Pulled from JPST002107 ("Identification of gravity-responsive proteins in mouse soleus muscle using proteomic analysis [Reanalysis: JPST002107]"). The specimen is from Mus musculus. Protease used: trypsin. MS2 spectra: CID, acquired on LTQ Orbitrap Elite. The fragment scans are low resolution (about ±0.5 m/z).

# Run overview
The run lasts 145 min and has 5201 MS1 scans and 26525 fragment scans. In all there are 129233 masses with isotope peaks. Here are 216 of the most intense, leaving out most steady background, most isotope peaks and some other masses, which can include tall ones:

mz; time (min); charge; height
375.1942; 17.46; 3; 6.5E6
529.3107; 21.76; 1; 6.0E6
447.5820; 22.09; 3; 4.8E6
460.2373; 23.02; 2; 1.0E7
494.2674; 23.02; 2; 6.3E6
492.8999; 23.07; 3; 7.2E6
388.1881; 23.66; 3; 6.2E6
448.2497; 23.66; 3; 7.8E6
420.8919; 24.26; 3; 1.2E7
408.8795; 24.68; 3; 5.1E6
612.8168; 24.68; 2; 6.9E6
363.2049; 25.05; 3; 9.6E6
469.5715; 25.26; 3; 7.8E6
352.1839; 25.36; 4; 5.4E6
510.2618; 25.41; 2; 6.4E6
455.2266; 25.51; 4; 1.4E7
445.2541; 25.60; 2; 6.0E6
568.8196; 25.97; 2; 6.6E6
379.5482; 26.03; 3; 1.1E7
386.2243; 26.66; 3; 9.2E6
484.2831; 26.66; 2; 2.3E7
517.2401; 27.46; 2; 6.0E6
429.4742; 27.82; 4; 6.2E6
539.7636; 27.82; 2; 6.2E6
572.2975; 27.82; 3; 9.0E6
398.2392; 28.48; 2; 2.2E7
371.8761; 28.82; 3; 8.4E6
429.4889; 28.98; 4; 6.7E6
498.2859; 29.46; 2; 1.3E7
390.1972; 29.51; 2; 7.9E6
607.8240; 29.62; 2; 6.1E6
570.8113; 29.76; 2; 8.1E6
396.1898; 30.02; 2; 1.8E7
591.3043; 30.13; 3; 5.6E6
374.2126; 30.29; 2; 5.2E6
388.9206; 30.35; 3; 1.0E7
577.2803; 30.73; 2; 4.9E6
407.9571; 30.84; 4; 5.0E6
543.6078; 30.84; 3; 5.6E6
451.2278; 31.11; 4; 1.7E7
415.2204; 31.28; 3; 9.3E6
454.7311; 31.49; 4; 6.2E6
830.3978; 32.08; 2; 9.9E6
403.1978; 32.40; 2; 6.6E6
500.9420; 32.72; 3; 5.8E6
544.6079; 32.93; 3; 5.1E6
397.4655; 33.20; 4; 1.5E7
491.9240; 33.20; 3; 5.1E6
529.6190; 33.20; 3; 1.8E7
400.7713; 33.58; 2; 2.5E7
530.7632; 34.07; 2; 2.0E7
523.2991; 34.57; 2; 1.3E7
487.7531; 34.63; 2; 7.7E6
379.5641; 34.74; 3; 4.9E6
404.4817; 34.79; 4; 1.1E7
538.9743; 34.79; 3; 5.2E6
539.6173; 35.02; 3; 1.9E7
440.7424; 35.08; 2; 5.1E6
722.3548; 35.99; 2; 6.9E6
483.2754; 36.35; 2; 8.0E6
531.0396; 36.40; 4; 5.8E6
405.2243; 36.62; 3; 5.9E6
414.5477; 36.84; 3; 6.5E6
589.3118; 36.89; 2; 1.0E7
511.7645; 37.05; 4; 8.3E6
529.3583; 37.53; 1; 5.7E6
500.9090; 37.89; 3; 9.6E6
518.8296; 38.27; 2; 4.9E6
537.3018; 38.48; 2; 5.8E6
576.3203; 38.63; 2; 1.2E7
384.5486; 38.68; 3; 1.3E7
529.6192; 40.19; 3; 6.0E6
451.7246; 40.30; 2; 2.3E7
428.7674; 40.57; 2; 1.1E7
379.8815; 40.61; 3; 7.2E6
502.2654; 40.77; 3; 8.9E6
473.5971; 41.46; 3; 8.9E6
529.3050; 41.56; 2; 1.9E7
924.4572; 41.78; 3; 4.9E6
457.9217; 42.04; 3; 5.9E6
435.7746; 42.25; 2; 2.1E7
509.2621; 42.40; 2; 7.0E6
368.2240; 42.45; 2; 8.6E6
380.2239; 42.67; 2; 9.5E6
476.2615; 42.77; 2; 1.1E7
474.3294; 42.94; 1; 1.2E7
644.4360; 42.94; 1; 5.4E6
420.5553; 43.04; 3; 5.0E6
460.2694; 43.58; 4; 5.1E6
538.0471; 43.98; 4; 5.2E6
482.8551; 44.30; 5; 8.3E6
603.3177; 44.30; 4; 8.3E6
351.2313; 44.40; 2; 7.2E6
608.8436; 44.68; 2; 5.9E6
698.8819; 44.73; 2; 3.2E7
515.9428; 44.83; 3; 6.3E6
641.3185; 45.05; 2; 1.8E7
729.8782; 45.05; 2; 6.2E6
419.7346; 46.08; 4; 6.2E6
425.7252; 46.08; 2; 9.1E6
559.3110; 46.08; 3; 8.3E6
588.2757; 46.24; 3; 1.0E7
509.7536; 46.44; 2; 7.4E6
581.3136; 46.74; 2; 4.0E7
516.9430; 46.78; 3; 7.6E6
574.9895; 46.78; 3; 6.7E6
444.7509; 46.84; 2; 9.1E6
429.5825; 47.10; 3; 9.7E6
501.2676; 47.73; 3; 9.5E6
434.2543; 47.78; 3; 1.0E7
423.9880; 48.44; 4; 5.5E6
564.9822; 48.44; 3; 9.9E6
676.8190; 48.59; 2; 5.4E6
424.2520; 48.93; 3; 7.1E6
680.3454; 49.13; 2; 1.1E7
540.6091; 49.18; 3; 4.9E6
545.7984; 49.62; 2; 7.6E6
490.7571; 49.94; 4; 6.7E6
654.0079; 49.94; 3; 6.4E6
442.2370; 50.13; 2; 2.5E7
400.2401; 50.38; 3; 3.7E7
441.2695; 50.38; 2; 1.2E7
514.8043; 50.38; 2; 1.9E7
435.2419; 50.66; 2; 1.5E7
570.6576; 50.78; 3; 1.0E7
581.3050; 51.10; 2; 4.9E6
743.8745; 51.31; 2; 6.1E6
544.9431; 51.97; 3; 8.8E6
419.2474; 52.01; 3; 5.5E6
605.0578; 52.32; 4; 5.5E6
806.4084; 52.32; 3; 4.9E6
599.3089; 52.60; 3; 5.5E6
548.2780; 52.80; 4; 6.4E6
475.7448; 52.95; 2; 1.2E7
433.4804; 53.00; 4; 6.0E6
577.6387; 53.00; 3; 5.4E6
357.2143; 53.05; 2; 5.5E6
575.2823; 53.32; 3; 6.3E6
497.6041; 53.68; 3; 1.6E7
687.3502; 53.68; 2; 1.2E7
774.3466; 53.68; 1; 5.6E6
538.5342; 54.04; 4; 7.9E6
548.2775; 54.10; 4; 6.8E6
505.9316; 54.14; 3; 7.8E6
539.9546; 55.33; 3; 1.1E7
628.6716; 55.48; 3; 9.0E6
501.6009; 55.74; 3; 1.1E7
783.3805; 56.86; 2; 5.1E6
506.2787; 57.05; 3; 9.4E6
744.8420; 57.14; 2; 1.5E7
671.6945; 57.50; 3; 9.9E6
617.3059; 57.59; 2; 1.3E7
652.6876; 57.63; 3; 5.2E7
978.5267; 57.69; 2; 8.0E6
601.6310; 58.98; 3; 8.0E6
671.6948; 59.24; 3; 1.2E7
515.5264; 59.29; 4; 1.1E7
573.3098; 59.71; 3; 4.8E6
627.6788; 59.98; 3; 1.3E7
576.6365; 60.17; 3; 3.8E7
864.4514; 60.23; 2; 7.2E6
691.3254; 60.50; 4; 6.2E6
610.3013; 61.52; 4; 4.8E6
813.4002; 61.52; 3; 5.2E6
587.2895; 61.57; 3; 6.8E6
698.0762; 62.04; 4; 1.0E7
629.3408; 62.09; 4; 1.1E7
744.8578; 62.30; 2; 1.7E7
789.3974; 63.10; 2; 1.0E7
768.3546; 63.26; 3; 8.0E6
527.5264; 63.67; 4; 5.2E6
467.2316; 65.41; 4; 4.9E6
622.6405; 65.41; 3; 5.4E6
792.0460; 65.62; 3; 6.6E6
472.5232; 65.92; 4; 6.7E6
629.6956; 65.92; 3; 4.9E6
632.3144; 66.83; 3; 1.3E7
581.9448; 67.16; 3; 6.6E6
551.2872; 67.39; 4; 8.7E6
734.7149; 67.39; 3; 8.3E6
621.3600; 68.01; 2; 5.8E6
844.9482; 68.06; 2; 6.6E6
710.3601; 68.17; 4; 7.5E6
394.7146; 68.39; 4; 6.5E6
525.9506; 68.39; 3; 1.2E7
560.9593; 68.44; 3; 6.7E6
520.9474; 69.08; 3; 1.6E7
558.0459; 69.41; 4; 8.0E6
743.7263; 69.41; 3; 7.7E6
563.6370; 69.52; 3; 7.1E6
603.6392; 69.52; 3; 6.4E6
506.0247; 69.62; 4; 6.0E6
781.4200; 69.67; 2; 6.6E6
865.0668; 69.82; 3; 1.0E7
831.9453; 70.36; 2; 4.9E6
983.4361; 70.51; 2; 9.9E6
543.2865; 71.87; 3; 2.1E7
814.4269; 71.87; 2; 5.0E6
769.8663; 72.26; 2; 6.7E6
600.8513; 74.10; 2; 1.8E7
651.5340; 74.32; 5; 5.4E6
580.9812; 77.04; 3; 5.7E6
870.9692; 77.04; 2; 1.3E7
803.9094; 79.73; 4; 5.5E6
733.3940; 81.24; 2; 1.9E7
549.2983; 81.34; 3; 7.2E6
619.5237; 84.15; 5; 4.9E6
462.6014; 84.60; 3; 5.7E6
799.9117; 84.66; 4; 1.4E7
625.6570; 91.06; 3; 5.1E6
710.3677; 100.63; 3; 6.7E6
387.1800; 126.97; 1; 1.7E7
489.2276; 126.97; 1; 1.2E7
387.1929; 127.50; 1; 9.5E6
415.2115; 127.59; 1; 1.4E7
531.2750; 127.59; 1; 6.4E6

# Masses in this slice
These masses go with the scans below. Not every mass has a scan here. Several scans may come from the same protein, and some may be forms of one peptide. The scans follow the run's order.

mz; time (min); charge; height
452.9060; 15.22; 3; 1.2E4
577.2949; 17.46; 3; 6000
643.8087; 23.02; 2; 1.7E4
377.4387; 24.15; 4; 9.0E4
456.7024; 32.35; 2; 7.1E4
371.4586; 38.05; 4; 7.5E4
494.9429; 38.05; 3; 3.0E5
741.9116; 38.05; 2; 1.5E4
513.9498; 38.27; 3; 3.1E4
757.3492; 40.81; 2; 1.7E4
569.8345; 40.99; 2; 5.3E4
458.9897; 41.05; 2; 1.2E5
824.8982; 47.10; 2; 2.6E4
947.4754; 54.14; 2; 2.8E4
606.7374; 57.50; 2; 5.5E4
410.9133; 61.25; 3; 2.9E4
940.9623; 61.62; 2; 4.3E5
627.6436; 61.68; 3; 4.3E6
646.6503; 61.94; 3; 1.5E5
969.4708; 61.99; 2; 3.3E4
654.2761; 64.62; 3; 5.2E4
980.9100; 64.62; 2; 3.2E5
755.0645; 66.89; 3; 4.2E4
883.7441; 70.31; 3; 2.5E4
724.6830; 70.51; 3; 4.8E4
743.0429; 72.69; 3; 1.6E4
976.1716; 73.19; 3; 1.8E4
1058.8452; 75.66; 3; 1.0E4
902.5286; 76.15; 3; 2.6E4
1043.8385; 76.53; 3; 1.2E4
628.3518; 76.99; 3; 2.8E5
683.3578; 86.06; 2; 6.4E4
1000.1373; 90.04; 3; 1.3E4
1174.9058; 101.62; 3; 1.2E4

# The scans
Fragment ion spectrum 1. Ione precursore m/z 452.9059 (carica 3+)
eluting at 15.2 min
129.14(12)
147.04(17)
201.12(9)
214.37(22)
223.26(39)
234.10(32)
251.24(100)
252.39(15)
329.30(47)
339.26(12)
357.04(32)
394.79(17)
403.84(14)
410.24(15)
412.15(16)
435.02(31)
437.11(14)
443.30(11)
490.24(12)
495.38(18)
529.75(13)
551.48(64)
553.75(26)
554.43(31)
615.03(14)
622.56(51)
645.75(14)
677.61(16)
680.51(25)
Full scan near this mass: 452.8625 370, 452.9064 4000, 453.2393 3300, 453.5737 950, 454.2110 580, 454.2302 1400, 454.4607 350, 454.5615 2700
Peptide call: LHKGDEGYGRPK
Confidence: very high, 99%
Protein: Actin-binding Rho-activating protein (Abra, Q8BUZ1)
Fragment matches: 147.04 = y1, 201.12 = y3++, 223.26 = a2, 251.24 = b2, 339.26 = y6++, 403.84 = y7++, 551.48 = b5, 553.75 = y10++, 622.56 = y11++, 677.61 = y6, 680.51 = b6

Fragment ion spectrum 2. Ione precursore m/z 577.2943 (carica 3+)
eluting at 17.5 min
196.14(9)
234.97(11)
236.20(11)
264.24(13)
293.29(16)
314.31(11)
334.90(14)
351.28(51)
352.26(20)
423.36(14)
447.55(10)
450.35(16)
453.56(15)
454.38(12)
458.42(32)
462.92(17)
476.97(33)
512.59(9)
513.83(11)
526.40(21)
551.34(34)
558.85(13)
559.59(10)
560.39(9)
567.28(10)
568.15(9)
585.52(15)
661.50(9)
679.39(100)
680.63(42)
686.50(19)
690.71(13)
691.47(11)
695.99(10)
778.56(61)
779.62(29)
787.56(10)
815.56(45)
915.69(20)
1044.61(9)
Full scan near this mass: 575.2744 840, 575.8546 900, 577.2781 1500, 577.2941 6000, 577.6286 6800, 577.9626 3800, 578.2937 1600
Peptide call: (+57.02)-RHPHTEHVQQTFR
Confidence: low, 55%
Also possible: RH(+57.02)PHTEHVQQTFR (very low, 15%)
These differ only in where the modification sits.
Protein: Heat shock protein beta-7 (Hspb7, P35385), if the peptide is right
Fragment matches (best match): 293.29 = b4++, 351.28 = b2, 423.36 = y3, 458.42 = y7++, 476.97 = b7++, 526.40 = b8++, 551.34 = y4, 585.52 = b4, 661.50 = y5-H2O, 679.39 = y5, 686.50 = b5, 690.71 = y11++, 695.99 = b11-H2O++, 778.56 = y6 or b12++, 815.56 = b6, 915.69 = y7, 1044.61 = y8

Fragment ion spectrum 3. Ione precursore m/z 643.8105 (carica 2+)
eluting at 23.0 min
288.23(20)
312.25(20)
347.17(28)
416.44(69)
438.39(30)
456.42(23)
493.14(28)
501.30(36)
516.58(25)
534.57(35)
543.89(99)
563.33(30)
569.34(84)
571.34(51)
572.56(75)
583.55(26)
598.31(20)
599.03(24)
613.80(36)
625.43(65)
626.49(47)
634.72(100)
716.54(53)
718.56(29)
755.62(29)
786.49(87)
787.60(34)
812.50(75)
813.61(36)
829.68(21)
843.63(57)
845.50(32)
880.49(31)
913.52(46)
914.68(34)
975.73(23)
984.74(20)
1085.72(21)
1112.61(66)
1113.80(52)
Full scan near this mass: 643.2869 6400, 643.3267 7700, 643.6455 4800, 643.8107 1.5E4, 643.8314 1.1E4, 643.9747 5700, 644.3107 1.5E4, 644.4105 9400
Peptide call: VGEREFPC(+57.02)HR
Confidence: very high, 98%
Protein: Kelch-like protein 40 (Klhl40, Q9D783)
Fragment matches: 312.25 = y2, 501.30 = y7++, 569.34 = y4, 571.34 = b5, 634.72 = precursor-H2O++, 716.54 = y5, 718.56 = b6, 845.50 = y6, 975.73 = b8, 1112.61 = b9, 1113.80 = b9 isotope

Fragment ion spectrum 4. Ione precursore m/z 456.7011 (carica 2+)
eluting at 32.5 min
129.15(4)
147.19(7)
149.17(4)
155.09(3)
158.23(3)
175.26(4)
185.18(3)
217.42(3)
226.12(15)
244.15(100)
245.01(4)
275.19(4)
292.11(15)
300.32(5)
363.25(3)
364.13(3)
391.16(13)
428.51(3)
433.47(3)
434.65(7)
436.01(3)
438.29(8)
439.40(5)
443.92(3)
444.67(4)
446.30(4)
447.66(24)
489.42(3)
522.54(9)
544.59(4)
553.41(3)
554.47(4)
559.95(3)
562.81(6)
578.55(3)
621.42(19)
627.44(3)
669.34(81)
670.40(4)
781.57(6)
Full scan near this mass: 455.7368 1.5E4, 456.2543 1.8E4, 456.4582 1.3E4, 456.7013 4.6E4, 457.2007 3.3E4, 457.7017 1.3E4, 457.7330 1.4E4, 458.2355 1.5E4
Peptide call: MC(+57.02)VYDPK
Confidence: very high, 99%
Protein: Kelch-like protein 40 (Klhl40, Q9D783)
Fragment matches: 129.15 = y1-H2O, 147.19 = y1, 226.12 = y2-H2O, 244.15 = y2, 292.11 = b2, 363.25 = a3, 391.16 = b3, 447.66 = precursor-H2O++, 522.54 = y4, 554.47 = b4, 621.42 = y5, 669.34 = b5, 670.40 = b5 isotope, 781.57 = y6

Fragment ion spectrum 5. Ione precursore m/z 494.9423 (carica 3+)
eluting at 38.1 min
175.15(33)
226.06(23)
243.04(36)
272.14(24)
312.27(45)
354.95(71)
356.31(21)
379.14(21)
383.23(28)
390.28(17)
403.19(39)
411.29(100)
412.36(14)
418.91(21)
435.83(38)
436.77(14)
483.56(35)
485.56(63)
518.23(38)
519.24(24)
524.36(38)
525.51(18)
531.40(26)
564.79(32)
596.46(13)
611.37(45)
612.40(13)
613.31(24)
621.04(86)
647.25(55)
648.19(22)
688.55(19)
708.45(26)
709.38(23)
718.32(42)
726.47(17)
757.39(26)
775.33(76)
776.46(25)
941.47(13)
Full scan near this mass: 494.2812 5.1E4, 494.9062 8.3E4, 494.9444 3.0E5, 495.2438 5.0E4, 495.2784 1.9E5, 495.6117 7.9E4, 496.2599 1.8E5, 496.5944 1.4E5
Peptide call: NQLKELPEKMPR
Confidence: very high, 99%
Protein: Decorin (Dcn, P28654)
Fragment matches: 175.15 = y1, 226.06 = b2-NH3, 243.04 = b2, 272.14 = y2, 356.31 = b3, 379.14 = y6++, 403.19 = y3, 435.83 = y7++, 531.40 = y4, 564.79 = y9++, 613.31 = b5, 621.04 = y10++, 726.47 = b6, 757.39 = y6

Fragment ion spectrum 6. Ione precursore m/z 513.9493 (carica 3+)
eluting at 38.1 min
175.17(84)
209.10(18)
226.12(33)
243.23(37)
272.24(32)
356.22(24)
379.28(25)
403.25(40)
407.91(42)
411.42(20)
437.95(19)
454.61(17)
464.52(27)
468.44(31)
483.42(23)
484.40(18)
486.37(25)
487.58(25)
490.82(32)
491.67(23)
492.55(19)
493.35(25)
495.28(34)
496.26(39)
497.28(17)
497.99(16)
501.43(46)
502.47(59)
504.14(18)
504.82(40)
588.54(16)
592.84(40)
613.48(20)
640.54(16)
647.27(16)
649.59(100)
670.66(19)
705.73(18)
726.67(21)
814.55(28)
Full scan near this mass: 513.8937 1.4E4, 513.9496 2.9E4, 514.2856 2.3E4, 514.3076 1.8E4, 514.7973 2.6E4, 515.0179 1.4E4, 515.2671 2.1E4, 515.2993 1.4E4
Compared with scan 5, this peptide measures about 57.02 Da heavier. Recurring here: scan 5's b2, b3, b5, y1, y2 and y3. Moved by the same mass, divided by the ion's charge: scan 5's y6 to 814.55, y6++ to 407.91, y7++ to 464.52, y9++ to 592.84, y10++ to 649.59.
Peptide call: NQLKELPEK(+57.02)MPR
Confidence: moderate, 70%
Protein: Decorin (Dcn, P28654), if the peptide is right
Fragment matches: 175.17 = y1, 226.12 = b2-NH3, 243.23 = b2, 272.24 = y2, 356.22 = b3, 403.25 = y3, 407.91 = y6++, 464.52 = y7++, 592.84 = y9++, 613.48 = b5, 640.54 = y10-H2O++, 649.59 = y10++, 814.55 = y6

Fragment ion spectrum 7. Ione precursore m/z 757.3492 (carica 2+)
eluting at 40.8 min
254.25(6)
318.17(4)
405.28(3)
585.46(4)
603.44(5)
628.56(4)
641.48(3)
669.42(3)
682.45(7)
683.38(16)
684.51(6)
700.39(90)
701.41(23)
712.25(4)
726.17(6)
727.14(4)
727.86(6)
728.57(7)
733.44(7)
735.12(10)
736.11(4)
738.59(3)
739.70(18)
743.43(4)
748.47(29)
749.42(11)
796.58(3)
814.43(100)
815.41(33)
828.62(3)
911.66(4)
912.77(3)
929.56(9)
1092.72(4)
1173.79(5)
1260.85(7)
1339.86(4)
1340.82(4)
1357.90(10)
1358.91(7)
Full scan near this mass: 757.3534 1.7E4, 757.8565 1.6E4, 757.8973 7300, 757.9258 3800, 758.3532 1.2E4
Peptide call: RPSPFDAGTYSC(+57.02)R
Confidence: very high, 99%
Protein: Myosin-binding protein C, fast-type (Mybpc2, Q5XKE0)
Fragment matches: 254.25 = b2, 318.17 = y2-NH3, 405.28 = y3-NH3, 669.42 = y5-NH3, 682.45 = b6-H2O, 683.38 = b6-NH3, 684.51 = b6-NH3 isotope, 700.39 = b6, 701.41 = b6 isotope, 743.43 = y6, 748.47 = precursor-H2O++, 796.58 = y7-H2O, 814.43 = y7, 815.41 = y7 isotope, 828.62 = b8, 929.56 = y8 or b9, 1092.72 = b10, 1173.79 = y10, 1260.85 = y11, 1357.90 = y12, 1358.91 = y12 isotope

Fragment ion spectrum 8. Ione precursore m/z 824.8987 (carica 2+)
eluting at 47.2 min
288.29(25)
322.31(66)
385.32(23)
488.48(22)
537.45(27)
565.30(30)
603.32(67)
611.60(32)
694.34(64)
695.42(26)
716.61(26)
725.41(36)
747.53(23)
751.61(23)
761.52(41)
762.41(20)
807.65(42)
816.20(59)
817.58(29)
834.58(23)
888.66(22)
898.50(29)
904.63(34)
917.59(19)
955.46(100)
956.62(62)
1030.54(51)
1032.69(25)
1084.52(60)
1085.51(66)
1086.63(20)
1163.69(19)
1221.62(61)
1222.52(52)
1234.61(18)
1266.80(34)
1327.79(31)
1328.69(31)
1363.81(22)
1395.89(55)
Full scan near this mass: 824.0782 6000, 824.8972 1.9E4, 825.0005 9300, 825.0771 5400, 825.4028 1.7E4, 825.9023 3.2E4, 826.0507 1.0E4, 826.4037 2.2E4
Peptide call: VTNLHEGHFYEFR
Confidence: very high, 99%
Protein: Myomesin-3 (Myom3, A2ABU4)
Fragment matches: 322.31 = y2, 537.45 = a5, 565.30 = b5, 611.60 = y9++, 694.34 = b6, 695.42 = b6 isotope, 751.61 = b7, 761.52 = y5, 762.41 = y5 isotope, 816.20 = precursor-H2O++, 888.66 = b8, 898.50 = y6, 955.46 = y7, 956.62 = y7 isotope, 1084.52 = y8, 1221.62 = y9, 1222.52 = y9 isotope, 1327.79 = b11, 1328.69 = b11 isotope

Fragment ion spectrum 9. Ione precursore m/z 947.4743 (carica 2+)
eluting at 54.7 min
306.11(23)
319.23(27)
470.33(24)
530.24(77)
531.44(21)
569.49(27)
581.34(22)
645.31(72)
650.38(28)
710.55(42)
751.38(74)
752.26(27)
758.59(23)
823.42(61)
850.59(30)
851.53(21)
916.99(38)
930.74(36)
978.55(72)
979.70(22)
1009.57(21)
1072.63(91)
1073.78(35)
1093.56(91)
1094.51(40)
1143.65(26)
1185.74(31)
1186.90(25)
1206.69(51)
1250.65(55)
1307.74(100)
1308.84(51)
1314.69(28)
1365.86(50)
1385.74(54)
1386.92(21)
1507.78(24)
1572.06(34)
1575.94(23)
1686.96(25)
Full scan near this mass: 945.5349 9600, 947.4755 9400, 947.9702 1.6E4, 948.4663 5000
Peptide call: GTEVTVTIDKVTSEDSGR
Confidence: very high, 99%
Protein: Myomesin-3 (Myom3, A2ABU4)
Fragment matches: 319.23 = y3, 470.33 = b5-H2O, 569.49 = b6-H2O, 650.38 = y6, 751.38 = y7, 752.26 = y7 isotope, 850.59 = y8, 851.53 = y8 isotope, 978.55 = y9, 979.70 = y9 isotope, 1093.56 = y10, 1094.51 = y10 isotope, 1143.65 = b11, 1206.69 = y11, 1307.74 = y12, 1308.84 = y12 isotope, 1314.69 = b13-NH3, 1507.78 = y14, 1575.94 = b15

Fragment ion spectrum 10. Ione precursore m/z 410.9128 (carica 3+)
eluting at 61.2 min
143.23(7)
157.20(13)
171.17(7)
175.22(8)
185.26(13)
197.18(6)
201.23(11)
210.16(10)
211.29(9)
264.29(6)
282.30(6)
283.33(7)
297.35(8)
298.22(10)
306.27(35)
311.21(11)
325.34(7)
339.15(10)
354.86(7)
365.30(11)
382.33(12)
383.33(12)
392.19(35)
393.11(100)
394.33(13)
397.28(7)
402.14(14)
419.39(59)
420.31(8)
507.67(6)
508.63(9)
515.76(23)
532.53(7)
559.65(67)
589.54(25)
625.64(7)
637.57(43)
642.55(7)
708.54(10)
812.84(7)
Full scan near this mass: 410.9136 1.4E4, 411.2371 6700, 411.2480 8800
Peptide call: ISDKVVGILMR
Confidence: very high, 99%
Protein: Actin-binding Rho-activating protein (Abra, Q8BUZ1)
Fragment matches: 157.20 = y1-H2O, 175.22 = y1, 201.23 = b2, 210.16 = y3++, 298.22 = b3-H2O, 306.27 = y2, 419.39 = y3, 420.31 = y3 isotope, 515.76 = y9++, 532.53 = y4, 559.65 = y10++, 589.54 = y5, 642.55 = b6

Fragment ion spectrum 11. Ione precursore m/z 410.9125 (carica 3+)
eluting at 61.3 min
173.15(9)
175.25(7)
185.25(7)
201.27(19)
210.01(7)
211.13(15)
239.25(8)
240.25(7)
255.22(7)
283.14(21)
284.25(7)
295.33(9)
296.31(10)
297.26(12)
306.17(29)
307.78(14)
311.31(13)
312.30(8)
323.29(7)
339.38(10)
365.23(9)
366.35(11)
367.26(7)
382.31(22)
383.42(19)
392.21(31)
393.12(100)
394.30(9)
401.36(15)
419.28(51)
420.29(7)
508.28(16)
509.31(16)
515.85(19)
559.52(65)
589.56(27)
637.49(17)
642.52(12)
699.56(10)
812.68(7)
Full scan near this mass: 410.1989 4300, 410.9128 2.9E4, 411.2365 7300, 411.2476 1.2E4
The same precursor as scan 10 and at about the same time. The peaks in common include scan 10's b2, b6, y1, y3, y5, y9++ and y10++.
Peptide call: ISDKVVGILMR
Confidence: very high, 99%
Protein: Actin-binding Rho-activating protein (Abra, Q8BUZ1)
Fragment matches: 173.15 = a2, 175.25 = y1, 201.27 = b2, 295.33 = y5++, 306.17 = y2 or y8+++, 401.36 = y3-H2O, 419.28 = y3, 420.29 = y3 isotope, 515.85 = y9++, 559.52 = y10++, 589.56 = y5, 642.52 = b6, 699.56 = b7, 812.68 = b8

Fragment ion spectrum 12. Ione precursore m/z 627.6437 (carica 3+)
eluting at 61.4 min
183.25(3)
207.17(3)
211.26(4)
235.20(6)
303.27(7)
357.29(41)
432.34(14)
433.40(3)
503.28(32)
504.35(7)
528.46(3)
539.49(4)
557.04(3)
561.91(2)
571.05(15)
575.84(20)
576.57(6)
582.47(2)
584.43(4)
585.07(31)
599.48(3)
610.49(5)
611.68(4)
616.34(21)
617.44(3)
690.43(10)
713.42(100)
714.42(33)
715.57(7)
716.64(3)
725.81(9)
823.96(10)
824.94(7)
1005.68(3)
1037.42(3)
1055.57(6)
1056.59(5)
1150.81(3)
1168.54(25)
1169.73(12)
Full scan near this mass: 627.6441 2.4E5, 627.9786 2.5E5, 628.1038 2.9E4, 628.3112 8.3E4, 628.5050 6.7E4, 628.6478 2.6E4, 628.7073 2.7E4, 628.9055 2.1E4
Peptide call: AYTGREFDDLPLAEQR
Confidence: very high, 99%
Protein: Sarcoplasmic/endoplasmic reticulum calcium ATPase 1 (Atp2a1, Q8R429)
Fragment matches: 207.17 = a2, 235.20 = b2, 303.27 = y2, 357.29 = y6++, 432.34 = y3, 433.40 = y3 isotope, 503.28 = y4, 504.35 = y4 isotope, 528.46 = b9++, 575.84 = b10-H2O++, 585.07 = b10++, 616.34 = y5, 617.44 = y5 isotope, 713.42 = y6, 714.42 = y6 isotope, 725.81 = b13++, 823.96 = y14++, 1037.42 = b9-H2O, 1055.57 = b9, 1168.54 = b10, 1169.73 = b10 isotope

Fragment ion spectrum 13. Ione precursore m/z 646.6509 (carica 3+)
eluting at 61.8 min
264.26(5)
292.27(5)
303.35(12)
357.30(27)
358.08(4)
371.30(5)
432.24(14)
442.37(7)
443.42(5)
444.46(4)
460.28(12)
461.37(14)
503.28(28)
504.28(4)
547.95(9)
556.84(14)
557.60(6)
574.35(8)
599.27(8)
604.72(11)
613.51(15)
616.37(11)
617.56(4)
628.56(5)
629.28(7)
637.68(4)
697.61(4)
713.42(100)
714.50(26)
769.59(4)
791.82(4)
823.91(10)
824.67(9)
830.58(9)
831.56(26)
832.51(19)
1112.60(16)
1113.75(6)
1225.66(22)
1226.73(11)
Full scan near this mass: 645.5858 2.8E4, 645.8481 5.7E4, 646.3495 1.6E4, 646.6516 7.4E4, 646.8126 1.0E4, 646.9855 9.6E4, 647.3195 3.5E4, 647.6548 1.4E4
Peptide call: (+57.02)-AYTGREFDDLPLAEQR
Confidence: low, 40%
Protein: Sarcoplasmic/endoplasmic reticulum calcium ATPase 1 (Atp2a1, Q8R429), if the peptide is right
Fragment matches: 264.26 = a2, 292.27 = b2, 303.35 = y2, 357.30 = y6++, 432.24 = y3, 503.28 = y4, 504.28 = y4 isotope, 547.95 = b9-H2O++, 556.84 = b9++, 599.27 = y5-NH3, 613.51 = b10++, 616.37 = y5, 617.56 = y5 isotope, 713.42 = y6, 714.50 = y6 isotope, 823.91 = y14++, 1112.60 = b9, 1113.75 = b9 isotope, 1225.66 = b10, 1226.73 = b10 isotope

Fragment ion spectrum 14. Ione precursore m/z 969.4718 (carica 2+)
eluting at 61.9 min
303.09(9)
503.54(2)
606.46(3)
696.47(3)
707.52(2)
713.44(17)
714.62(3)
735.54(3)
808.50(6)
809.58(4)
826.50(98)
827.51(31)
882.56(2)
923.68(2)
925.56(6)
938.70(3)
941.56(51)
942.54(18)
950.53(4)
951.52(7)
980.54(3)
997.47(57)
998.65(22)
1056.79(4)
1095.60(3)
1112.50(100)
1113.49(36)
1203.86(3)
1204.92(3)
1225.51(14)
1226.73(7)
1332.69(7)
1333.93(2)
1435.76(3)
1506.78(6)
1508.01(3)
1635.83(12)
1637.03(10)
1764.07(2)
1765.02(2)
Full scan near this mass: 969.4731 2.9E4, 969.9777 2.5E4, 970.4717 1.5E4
Relative to scan 12, this peptide measures about 57.02 Da heavier. The peaks in common include that scan's y2 and y6. Shifted by that mass: scan 12's b9 to 1112.50, b10 to 1225.51.
Peptide call: (+57.02)-AYTGREFDDLPLAEQR
Confidence: moderate, 70%
Protein: Sarcoplasmic/endoplasmic reticulum calcium ATPase 1 (Atp2a1, Q8R429), if the peptide is right
Fragment matches: 303.09 = y2, 606.46 = b5, 696.47 = y6-NH3, 707.52 = a6, 713.44 = y6, 714.62 = y6 isotope, 735.54 = b6, 808.50 = y7-H2O, 826.50 = y7, 827.51 = y7 isotope, 923.68 = y8-H2O, 941.56 = y8, 942.54 = y8 isotope, 980.54 = b8-NH3, 997.47 = b8, 998.65 = b8 isotope, 1095.60 = b9-NH3, 1112.50 = b9, 1113.49 = b9 isotope, 1225.51 = b10, 1332.69 = y11, 1435.76 = b12, 1506.78 = b13, 1635.83 = b14, 1637.03 = b14 isotope, 1764.07 = b15, 1765.02 = b15 isotope

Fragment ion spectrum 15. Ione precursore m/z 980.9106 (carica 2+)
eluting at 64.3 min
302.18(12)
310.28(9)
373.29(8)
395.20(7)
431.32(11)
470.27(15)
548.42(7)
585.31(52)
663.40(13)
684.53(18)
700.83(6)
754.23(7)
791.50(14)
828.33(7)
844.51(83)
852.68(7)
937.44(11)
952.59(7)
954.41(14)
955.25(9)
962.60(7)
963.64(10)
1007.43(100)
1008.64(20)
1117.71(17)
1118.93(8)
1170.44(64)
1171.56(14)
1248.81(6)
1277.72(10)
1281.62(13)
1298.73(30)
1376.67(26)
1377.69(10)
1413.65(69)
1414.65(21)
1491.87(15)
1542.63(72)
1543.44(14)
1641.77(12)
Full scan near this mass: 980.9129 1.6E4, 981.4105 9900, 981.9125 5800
Peptide call: FTAVEDQYYC(+57.02)VDC(+57.02)YK
Confidence: very high, 99%
Protein: Four and a half LIM domains protein 1 (Fhl1, P97447)
Fragment matches: 302.18 = b3-H2O, 310.28 = y2, 470.27 = y3, 548.42 = b5, 585.31 = y4, 663.40 = b6, 684.53 = y5, 791.50 = b7, 844.51 = y6, 937.44 = b8-NH3, 954.41 = b8, 955.25 = b8 isotope, 1007.43 = y7, 1117.71 = b9, 1170.44 = y8, 1171.56 = y8 isotope, 1277.72 = b10, 1281.62 = y9-NH3, 1298.73 = y9, 1376.67 = b11, 1377.69 = b11 isotope, 1413.65 = y10, 1414.65 = y10 isotope, 1491.87 = b12, 1542.63 = y11, 1543.44 = y11 isotope, 1641.77 = y12

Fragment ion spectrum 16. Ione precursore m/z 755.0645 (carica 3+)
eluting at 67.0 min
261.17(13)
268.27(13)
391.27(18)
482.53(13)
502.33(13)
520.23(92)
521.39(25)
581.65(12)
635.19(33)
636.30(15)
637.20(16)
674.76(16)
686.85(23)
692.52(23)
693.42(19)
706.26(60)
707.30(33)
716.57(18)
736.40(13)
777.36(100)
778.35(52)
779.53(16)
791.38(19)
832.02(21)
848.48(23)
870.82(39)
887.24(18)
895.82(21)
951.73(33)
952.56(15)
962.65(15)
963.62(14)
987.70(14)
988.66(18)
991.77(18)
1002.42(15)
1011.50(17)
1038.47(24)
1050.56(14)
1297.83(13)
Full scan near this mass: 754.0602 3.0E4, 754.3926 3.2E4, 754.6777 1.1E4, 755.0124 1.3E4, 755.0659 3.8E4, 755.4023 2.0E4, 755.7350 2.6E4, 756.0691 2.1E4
Peptide call: LQGGKDFNMPLTISSLK(+57.02)DGGK
Confidence: very low, 20%
Also possible: LQGGKDFNMPLTISSLKD(+57.02)GGK (very low, 5%)
These differ only in where the modification sits.
Protein: PDZ and LIM domain 5 (Pdlim5, Q9CRA2), if the peptide is right
Fragment matches (best match): 261.17 = y3, 581.65 = b6-H2O, 674.76 = y6, 848.48 = y8, 991.77 = b9, 1002.42 = b18++

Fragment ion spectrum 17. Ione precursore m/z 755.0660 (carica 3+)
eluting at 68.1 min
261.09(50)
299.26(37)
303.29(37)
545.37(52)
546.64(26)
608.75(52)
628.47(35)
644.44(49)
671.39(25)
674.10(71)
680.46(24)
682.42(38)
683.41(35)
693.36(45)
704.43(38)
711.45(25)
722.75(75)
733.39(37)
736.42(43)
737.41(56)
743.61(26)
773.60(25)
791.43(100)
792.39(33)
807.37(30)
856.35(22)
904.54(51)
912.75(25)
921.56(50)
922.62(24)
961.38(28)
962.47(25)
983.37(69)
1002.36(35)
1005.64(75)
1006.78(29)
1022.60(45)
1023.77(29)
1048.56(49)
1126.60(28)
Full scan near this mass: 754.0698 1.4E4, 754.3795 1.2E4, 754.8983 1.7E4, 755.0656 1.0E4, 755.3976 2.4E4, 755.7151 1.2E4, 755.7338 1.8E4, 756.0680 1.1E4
Peptide call: (+57.02)-LQGGKDFNMPLTISSLKDGGK
Confidence: very low, 30%
Protein: PDZ and LIM domain 5 (Pdlim5, Q9CRA2), if the peptide is right
Fragment matches: 261.09 = y3, 299.26 = b2, 608.75 = y12++, 671.39 = b12-H2O++, 674.10 = y13++, 680.46 = b12++, 704.43 = y7, 791.43 = y8, 792.39 = y8 isotope, 904.54 = y9, 983.37 = y19++, 1002.36 = b18++, 1005.64 = y10, 1006.78 = y10 isotope, 1048.56 = b9

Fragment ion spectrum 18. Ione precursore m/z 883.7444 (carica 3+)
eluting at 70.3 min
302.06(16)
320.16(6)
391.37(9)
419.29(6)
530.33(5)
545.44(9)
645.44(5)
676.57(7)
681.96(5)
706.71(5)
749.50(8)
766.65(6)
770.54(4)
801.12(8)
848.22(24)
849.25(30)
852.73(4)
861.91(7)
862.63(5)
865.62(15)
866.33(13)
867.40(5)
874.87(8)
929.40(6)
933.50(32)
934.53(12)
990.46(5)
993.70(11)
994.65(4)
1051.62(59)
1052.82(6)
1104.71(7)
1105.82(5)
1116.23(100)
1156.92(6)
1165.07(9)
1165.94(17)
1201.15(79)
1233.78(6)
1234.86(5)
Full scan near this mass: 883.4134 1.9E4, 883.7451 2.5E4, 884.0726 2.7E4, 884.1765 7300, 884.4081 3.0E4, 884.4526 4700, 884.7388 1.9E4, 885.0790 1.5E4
Peptide call: FTAVEDQ(+0.98)YYC(+57.02)VDC(+57.02)YKNFVAKK
Confidence: low, 60%
Also possible: FTAVEDQYYC(+57.02)VDC(+57.02)YKN(+0.98)FVAKK (very low, 20%)
These differ only in where the modification sits.
Protein: Four and a half LIM domains protein 1 (Fhl1, P97447), if the peptide is right
Fragment matches (best match): 302.06 = b3-H2O, 320.16 = b3, 391.37 = a4, 419.29 = b4, 530.33 = b5-H2O, 766.65 = y12++, 801.12 = y19+++, 848.22 = y13++, 929.40 = y14++, 993.70 = y15++, 1051.62 = y16++, 1116.23 = y17++, 1165.94 = y18++, 1201.15 = y19++

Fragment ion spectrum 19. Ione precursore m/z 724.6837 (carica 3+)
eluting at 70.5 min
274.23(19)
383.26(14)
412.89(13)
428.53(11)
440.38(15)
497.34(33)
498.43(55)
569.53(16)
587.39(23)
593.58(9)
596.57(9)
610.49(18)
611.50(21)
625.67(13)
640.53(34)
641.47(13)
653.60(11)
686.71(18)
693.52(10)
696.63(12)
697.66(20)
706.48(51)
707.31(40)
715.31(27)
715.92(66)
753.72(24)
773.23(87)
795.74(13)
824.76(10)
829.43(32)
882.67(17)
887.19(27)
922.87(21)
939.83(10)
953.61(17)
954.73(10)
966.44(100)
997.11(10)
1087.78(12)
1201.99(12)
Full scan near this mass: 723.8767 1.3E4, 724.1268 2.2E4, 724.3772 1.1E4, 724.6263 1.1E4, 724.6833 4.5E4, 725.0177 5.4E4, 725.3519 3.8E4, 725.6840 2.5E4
Peptide call: QLSADLSGQAFDDALAEHQR
Confidence: very high, 99%
Protein: Myomesin-3 (Myom3, A2ABU4)
Fragment matches: 412.89 = y7++, 440.38 = y3, 497.34 = b5-H2O, 498.43 = b5-NH3, 569.53 = y4, 610.49 = b6-H2O, 611.50 = b6-NH3, 640.53 = y5, 641.47 = y5 isotope, 697.66 = b7-H2O, 753.72 = y6, 773.23 = y14++, 824.76 = y7, 829.43 = y15++, 882.67 = b9-H2O, 887.19 = y16++, 922.87 = y17++, 939.83 = y8, 953.61 = b10-H2O, 954.73 = b10-H2O isotope, 966.44 = y18++

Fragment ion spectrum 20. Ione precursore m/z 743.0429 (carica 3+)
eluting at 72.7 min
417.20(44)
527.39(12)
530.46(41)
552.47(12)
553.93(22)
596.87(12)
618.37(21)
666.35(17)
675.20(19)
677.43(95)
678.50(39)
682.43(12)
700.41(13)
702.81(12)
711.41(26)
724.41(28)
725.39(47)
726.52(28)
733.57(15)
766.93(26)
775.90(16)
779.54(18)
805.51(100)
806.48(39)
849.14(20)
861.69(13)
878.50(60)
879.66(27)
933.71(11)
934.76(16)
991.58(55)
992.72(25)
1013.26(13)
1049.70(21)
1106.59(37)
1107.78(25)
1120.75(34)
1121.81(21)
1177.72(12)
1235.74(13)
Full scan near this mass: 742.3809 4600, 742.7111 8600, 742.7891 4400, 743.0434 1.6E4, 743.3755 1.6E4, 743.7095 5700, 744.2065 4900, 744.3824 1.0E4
Peptide call: no peptide assigned

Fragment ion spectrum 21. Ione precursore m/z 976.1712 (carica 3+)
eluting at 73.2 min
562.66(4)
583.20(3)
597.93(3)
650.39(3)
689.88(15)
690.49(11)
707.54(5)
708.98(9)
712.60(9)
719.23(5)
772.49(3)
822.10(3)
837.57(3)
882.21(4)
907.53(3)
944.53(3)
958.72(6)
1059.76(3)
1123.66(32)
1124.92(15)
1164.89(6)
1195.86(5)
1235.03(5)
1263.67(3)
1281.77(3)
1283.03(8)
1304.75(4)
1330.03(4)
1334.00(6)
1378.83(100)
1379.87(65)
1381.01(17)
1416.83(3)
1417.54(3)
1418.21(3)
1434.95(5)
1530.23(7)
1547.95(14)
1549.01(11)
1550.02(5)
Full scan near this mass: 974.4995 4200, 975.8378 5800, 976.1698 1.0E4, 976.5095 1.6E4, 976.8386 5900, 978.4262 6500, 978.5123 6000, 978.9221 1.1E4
Peptide call: ITISKNDFEDAVTIPSAPTNVHASEIR as its M+1 isotope
Confidence: high, 90%
Protein: Myomesin-3 (Myom3, A2ABU4)
Fragment matches: 562.66 = y10++, 597.93 = y11++, 689.88 = y13++, 708.98 = b13-H2O++, 712.60 = y6, 772.49 = b7, 882.21 = y17++, 1123.66 = y10, 1281.77 = y12, 1334.00 = b12, 1378.83 = y13, 1379.87 = y13 isotope, 1416.83 = b13-H2O, 1434.95 = b13, 1547.95 = b14, 1549.01 = b14 isotope

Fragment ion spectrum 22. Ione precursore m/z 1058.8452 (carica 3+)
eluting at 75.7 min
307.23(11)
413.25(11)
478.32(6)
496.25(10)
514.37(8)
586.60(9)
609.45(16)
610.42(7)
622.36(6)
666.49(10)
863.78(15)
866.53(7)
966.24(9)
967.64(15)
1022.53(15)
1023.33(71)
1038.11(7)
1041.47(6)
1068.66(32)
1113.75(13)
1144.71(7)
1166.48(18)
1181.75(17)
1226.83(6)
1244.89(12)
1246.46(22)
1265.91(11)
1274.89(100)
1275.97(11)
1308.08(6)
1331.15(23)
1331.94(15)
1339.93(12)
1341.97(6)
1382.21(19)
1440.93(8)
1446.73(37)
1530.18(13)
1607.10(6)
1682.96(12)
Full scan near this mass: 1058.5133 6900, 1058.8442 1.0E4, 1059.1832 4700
Peptide call: PSVETLGC(+57.02)TSVIC(+57.02)SDKTGTLTTNQMSVC(+57.02)K
Confidence: high, 90%
Protein: Sarcoplasmic/endoplasmic reticulum calcium ATPase 1 (Atp2a1, Q8R429)
Fragment matches: 307.23 = y2, 413.25 = b4, 514.37 = b5, 609.45 = b6-H2O, 610.42 = b6-H2O isotope, 666.49 = b7-H2O, 866.53 = y7, 966.24 = y17++, 967.64 = y8, 1022.53 = y18++, 1068.66 = y9, 1113.75 = b11-H2O, 1166.48 = y21++, 1181.75 = y10, 1226.83 = b12-H2O, 1244.89 = b12, 1246.46 = y22++, 1265.91 = y23-H2O++ or y11-NH3, 1274.89 = y23++, 1331.15 = y24++, 1339.93 = y12, 1341.97 = b25++, 1440.93 = y13, 1607.10 = b15

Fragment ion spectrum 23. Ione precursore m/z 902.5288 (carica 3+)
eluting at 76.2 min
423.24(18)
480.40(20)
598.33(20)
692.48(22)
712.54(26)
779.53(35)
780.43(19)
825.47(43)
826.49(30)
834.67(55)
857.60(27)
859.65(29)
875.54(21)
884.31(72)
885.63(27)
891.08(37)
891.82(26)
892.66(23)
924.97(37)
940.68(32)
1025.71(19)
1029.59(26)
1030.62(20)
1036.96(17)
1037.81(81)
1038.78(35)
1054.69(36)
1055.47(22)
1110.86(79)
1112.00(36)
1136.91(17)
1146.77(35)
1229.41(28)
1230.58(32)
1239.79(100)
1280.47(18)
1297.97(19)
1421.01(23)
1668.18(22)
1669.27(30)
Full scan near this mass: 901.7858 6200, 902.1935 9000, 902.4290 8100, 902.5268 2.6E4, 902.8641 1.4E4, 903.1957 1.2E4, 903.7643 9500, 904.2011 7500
Peptide call: KVGEALN(+0.98)LVIPFQGKPRPQVVWTK
Confidence: high, 85%
Protein: Myosin-binding protein C, fast-type (Mybpc2, Q5XKE0)
Fragment matches: 598.33 = b6, 692.48 = b19+++, 712.54 = y12++, 834.67 = y14++, 857.60 = y7, 891.08 = y15++, 924.97 = b17++, 940.68 = y16++, 1037.81 = b19++, 1054.69 = y18++, 1110.86 = y9, 1112.00 = y9 isotope, 1136.91 = b21++, 1146.77 = y20++, 1239.79 = y22++, 1280.47 = b23++ or y23-H2O++, 1668.18 = y14

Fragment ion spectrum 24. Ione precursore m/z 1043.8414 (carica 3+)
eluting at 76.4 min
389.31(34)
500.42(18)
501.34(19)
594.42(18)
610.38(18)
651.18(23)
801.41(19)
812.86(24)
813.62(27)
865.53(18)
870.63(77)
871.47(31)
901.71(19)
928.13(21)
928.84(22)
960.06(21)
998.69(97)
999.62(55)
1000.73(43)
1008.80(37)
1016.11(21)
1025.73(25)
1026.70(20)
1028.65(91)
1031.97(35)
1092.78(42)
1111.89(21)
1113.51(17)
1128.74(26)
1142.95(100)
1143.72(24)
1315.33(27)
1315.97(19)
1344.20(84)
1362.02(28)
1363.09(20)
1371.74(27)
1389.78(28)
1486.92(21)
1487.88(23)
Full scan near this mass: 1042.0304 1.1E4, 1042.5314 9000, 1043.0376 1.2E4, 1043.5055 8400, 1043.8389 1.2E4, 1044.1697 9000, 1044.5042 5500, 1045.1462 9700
Peptide call: EANQGTEDTKAEDDEERVLPGILN(+0.98)DTLR
Confidence: low, 60%
Also possible: EANQGTEDTKAEDDEERVLPGILNDTLR as its M+1 isotope (very low, 30%)
Deamidation and a 13C precursor both add about 1 Da.
Protein: Kelch-like protein 40 (Klhl40, Q9D783)
Fragment matches (best match): 389.31 = y3, 500.42 = b5 or y9++, 813.62 = y14++, 928.84 = y16++, 960.06 = b17++, 1028.65 = y18++, 1092.78 = y19++, 1142.95 = b21++ or y20++, 1315.97 = y23++, 1344.20 = y24++, 1389.78 = b13

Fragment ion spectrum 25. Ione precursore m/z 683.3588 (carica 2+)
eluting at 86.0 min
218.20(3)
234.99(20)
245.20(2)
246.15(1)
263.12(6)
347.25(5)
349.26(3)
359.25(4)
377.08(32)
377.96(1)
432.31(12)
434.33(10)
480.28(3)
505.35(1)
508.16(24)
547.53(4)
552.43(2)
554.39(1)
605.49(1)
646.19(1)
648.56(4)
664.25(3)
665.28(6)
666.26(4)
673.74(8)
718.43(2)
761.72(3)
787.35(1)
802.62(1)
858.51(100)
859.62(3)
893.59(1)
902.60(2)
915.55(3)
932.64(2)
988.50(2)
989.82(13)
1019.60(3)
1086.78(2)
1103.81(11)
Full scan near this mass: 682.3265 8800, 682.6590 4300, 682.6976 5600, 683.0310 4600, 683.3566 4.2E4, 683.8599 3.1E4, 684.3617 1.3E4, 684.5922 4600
Peptide call: DFNMPLTISSLK
Confidence: very high, 99%
Protein: PDZ and LIM domain 5 (Pdlim5, Q9CRA2)
Fragment matches: 234.99 = a2, 263.12 = b2, 347.25 = y3, 349.26 = a3, 359.25 = b3-H2O, 377.08 = b3, 377.96 = b3 isotope, 434.33 = y4, 480.28 = a4, 508.16 = b4, 547.53 = y5, 648.56 = y6, 718.43 = b6, 761.72 = y7, 858.51 = y8, 859.62 = y8 isotope, 915.55 = b8-NH3, 932.64 = b8, 989.82 = y9, 1019.60 = b9, 1086.78 = y10-NH3, 1103.81 = y10

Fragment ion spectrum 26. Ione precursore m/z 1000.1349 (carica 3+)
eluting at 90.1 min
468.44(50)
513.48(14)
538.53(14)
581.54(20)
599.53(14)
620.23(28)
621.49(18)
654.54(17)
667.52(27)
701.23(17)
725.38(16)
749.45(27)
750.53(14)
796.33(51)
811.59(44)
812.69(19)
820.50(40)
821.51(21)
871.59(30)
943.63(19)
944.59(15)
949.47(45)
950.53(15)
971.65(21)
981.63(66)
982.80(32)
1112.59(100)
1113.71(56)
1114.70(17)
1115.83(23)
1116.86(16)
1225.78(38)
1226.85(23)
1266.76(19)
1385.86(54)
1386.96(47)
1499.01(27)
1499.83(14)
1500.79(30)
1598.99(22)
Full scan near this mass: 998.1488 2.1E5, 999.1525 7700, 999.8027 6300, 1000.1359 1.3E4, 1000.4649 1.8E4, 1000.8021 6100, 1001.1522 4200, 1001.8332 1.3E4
Peptide call: RVPDITEC(+57.02)KEGDVLC(+57.02)IYEAEMQWR as its M+1 isotope
Confidence: moderate, 80%
Also possible: R(+0.98)VPDITEC(+57.02)KEGDVLC(+57.02)IYEAEMQWR (very low, 10%)
Protein: NADH dehydrogenase [ubiquinone] 1 beta subcomplex subunit 10 (Ndufb10, Q9DCS9)
Fragment matches (best match): 468.44 = b4, 538.53 = b14+++, 581.54 = b5, 620.23 = y4, 654.54 = a6, 701.23 = b12++, 749.45 = y5, 811.59 = b7, 812.69 = b7 isotope, 820.50 = y6, 821.51 = y6 isotope, 943.63 = b16++ or a8, 949.47 = y7, 950.53 = y7 isotope, 971.65 = b8, 1112.59 = y8, 1113.71 = y8 isotope, 1225.78 = y9, 1226.85 = y9 isotope, 1385.86 = y10, 1386.96 = y10 isotope, 1499.01 = y11

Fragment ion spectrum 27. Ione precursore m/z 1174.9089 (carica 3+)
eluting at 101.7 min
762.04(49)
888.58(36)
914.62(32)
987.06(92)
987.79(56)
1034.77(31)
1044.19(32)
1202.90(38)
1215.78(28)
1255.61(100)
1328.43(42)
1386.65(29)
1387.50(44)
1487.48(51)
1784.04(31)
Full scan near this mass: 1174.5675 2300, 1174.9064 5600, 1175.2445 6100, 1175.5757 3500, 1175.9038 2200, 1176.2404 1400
Peptide call: ALSMFSDDFGSFMLPHSEPLAFPARPGGQGNIK as its M+1 isotope
Confidence: low, 45%
Also possible: ALSMFSDDFGSFMLPHSEPLAFPARPGGQGN(+0.98)IK (very low, 10%)
Protein: Heat shock protein beta-7 (Hspb7, P35385), if the peptide is right
Fragment matches (best match): 762.04 = y15++, 987.06 = y19++, 1034.77 = y20-H2O++ or y29-H2O+++, 1328.43 = y25++

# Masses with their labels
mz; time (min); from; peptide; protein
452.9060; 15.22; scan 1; LHKGDEGYGRPK; Abra
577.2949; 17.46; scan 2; (+57.02)-RHPHTEHVQQTFR (uncertain); Hspb7, if the peptide is right
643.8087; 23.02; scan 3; VGEREFPC(+57.02)HR; Klhl40
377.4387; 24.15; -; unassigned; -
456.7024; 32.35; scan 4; MC(+57.02)VYDPK; Klhl40
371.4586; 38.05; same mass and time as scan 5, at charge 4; NQLKELPEKMPR; Dcn
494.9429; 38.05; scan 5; NQLKELPEKMPR; Dcn
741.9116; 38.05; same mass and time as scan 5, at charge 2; NQLKELPEKMPR; Dcn
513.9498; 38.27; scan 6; NQLKELPEK(+57.02)MPR (uncertain); Dcn, if the peptide is right
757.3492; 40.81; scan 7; RPSPFDAGTYSC(+57.02)R; Mybpc2
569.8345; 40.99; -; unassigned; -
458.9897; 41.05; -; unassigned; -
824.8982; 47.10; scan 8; VTNLHEGHFYEFR; Myom3
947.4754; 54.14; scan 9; GTEVTVTIDKVTSEDSGR; Myom3
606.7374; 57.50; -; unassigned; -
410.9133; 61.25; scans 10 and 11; ISDKVVGILMR; Abra
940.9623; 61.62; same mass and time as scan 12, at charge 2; AYTGREFDDLPLAEQR; Atp2a1
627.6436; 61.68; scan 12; AYTGREFDDLPLAEQR; Atp2a1
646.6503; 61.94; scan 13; (+57.02)-AYTGREFDDLPLAEQR (only a guess); Atp2a1, if the peptide is right
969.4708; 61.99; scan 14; (+57.02)-AYTGREFDDLPLAEQR (uncertain); Atp2a1, if the peptide is right
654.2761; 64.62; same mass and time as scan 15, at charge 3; FTAVEDQYYC(+57.02)VDC(+57.02)YK; Fhl1
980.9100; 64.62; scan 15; FTAVEDQYYC(+57.02)VDC(+57.02)YK; Fhl1
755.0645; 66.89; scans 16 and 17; (+57.02)-LQGGKDFNMPLTISSLKDGGK (only a guess); Pdlim5, if the peptide is right
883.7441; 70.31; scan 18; FTAVEDQ(+0.98)YYC(+57.02)VDC(+57.02)YKNFVAKK (uncertain); Fhl1, if the peptide is right
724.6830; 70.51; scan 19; QLSADLSGQAFDDALAEHQR; Myom3
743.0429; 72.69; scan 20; unassigned; -
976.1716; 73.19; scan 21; ITISKNDFEDAVTIPSAPTNVHASEIR as its M+1 isotope; Myom3
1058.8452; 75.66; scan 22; PSVETLGC(+57.02)TSVIC(+57.02)SDKTGTLTTNQMSVC(+57.02)K; Atp2a1
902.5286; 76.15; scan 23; KVGEALN(+0.98)LVIPFQGKPRPQVVWTK; Mybpc2
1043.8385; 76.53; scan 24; EANQGTEDTKAEDDEERVLPGILN(+0.98)DTLR (uncertain); Klhl40
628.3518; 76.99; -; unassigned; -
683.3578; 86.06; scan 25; DFNMPLTISSLK; Pdlim5
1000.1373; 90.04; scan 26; RVPDITEC(+57.02)KEGDVLC(+57.02)IYEAEMQWR as its M+1 isotope (modification uncertain); Ndufb10
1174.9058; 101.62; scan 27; ALSMFSDDFGSFMLPHSEPLAFPARPGGQGNIK as its M+1 isotope (only a guess); Hspb7, if the peptide is right

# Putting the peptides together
- Scans 1, 10 and 11: 2 peptides of Actin-binding Rho-activating protein (Abra, Q8BUZ1). These scans cover residues 273-284 and 337-347 of its 375 residues.
- Scans 3, 4 and 24: 3 peptides of Kelch-like protein 40 (Klhl40, Q9D783). These scans cover residues 39-48, 284-311 and 480-486 of its 621 residues.
- Scans 7 and 23: 2 peptides of Myosin-binding protein C, fast-type (Mybpc2, Q5XKE0). These scans cover residues 848-871 and 1104-1116 of its 1136 residues.
- Scans 8, 9, 19 and 21: 4 peptides of Myomesin-3 (Myom3, A2ABU4). These scans cover residues 488-514, 763-775, 1305-1324 and 1389-1406 of its 1439 residues.
- Scans 12 and 22: 2 peptides of Sarcoplasmic/endoplasmic reticulum calcium ATPase 1 (Atp2a1, Q8R429). These scans cover residues 337-365 and 652-667 of its 994 residues. Scans 13 and 14 may belong here too.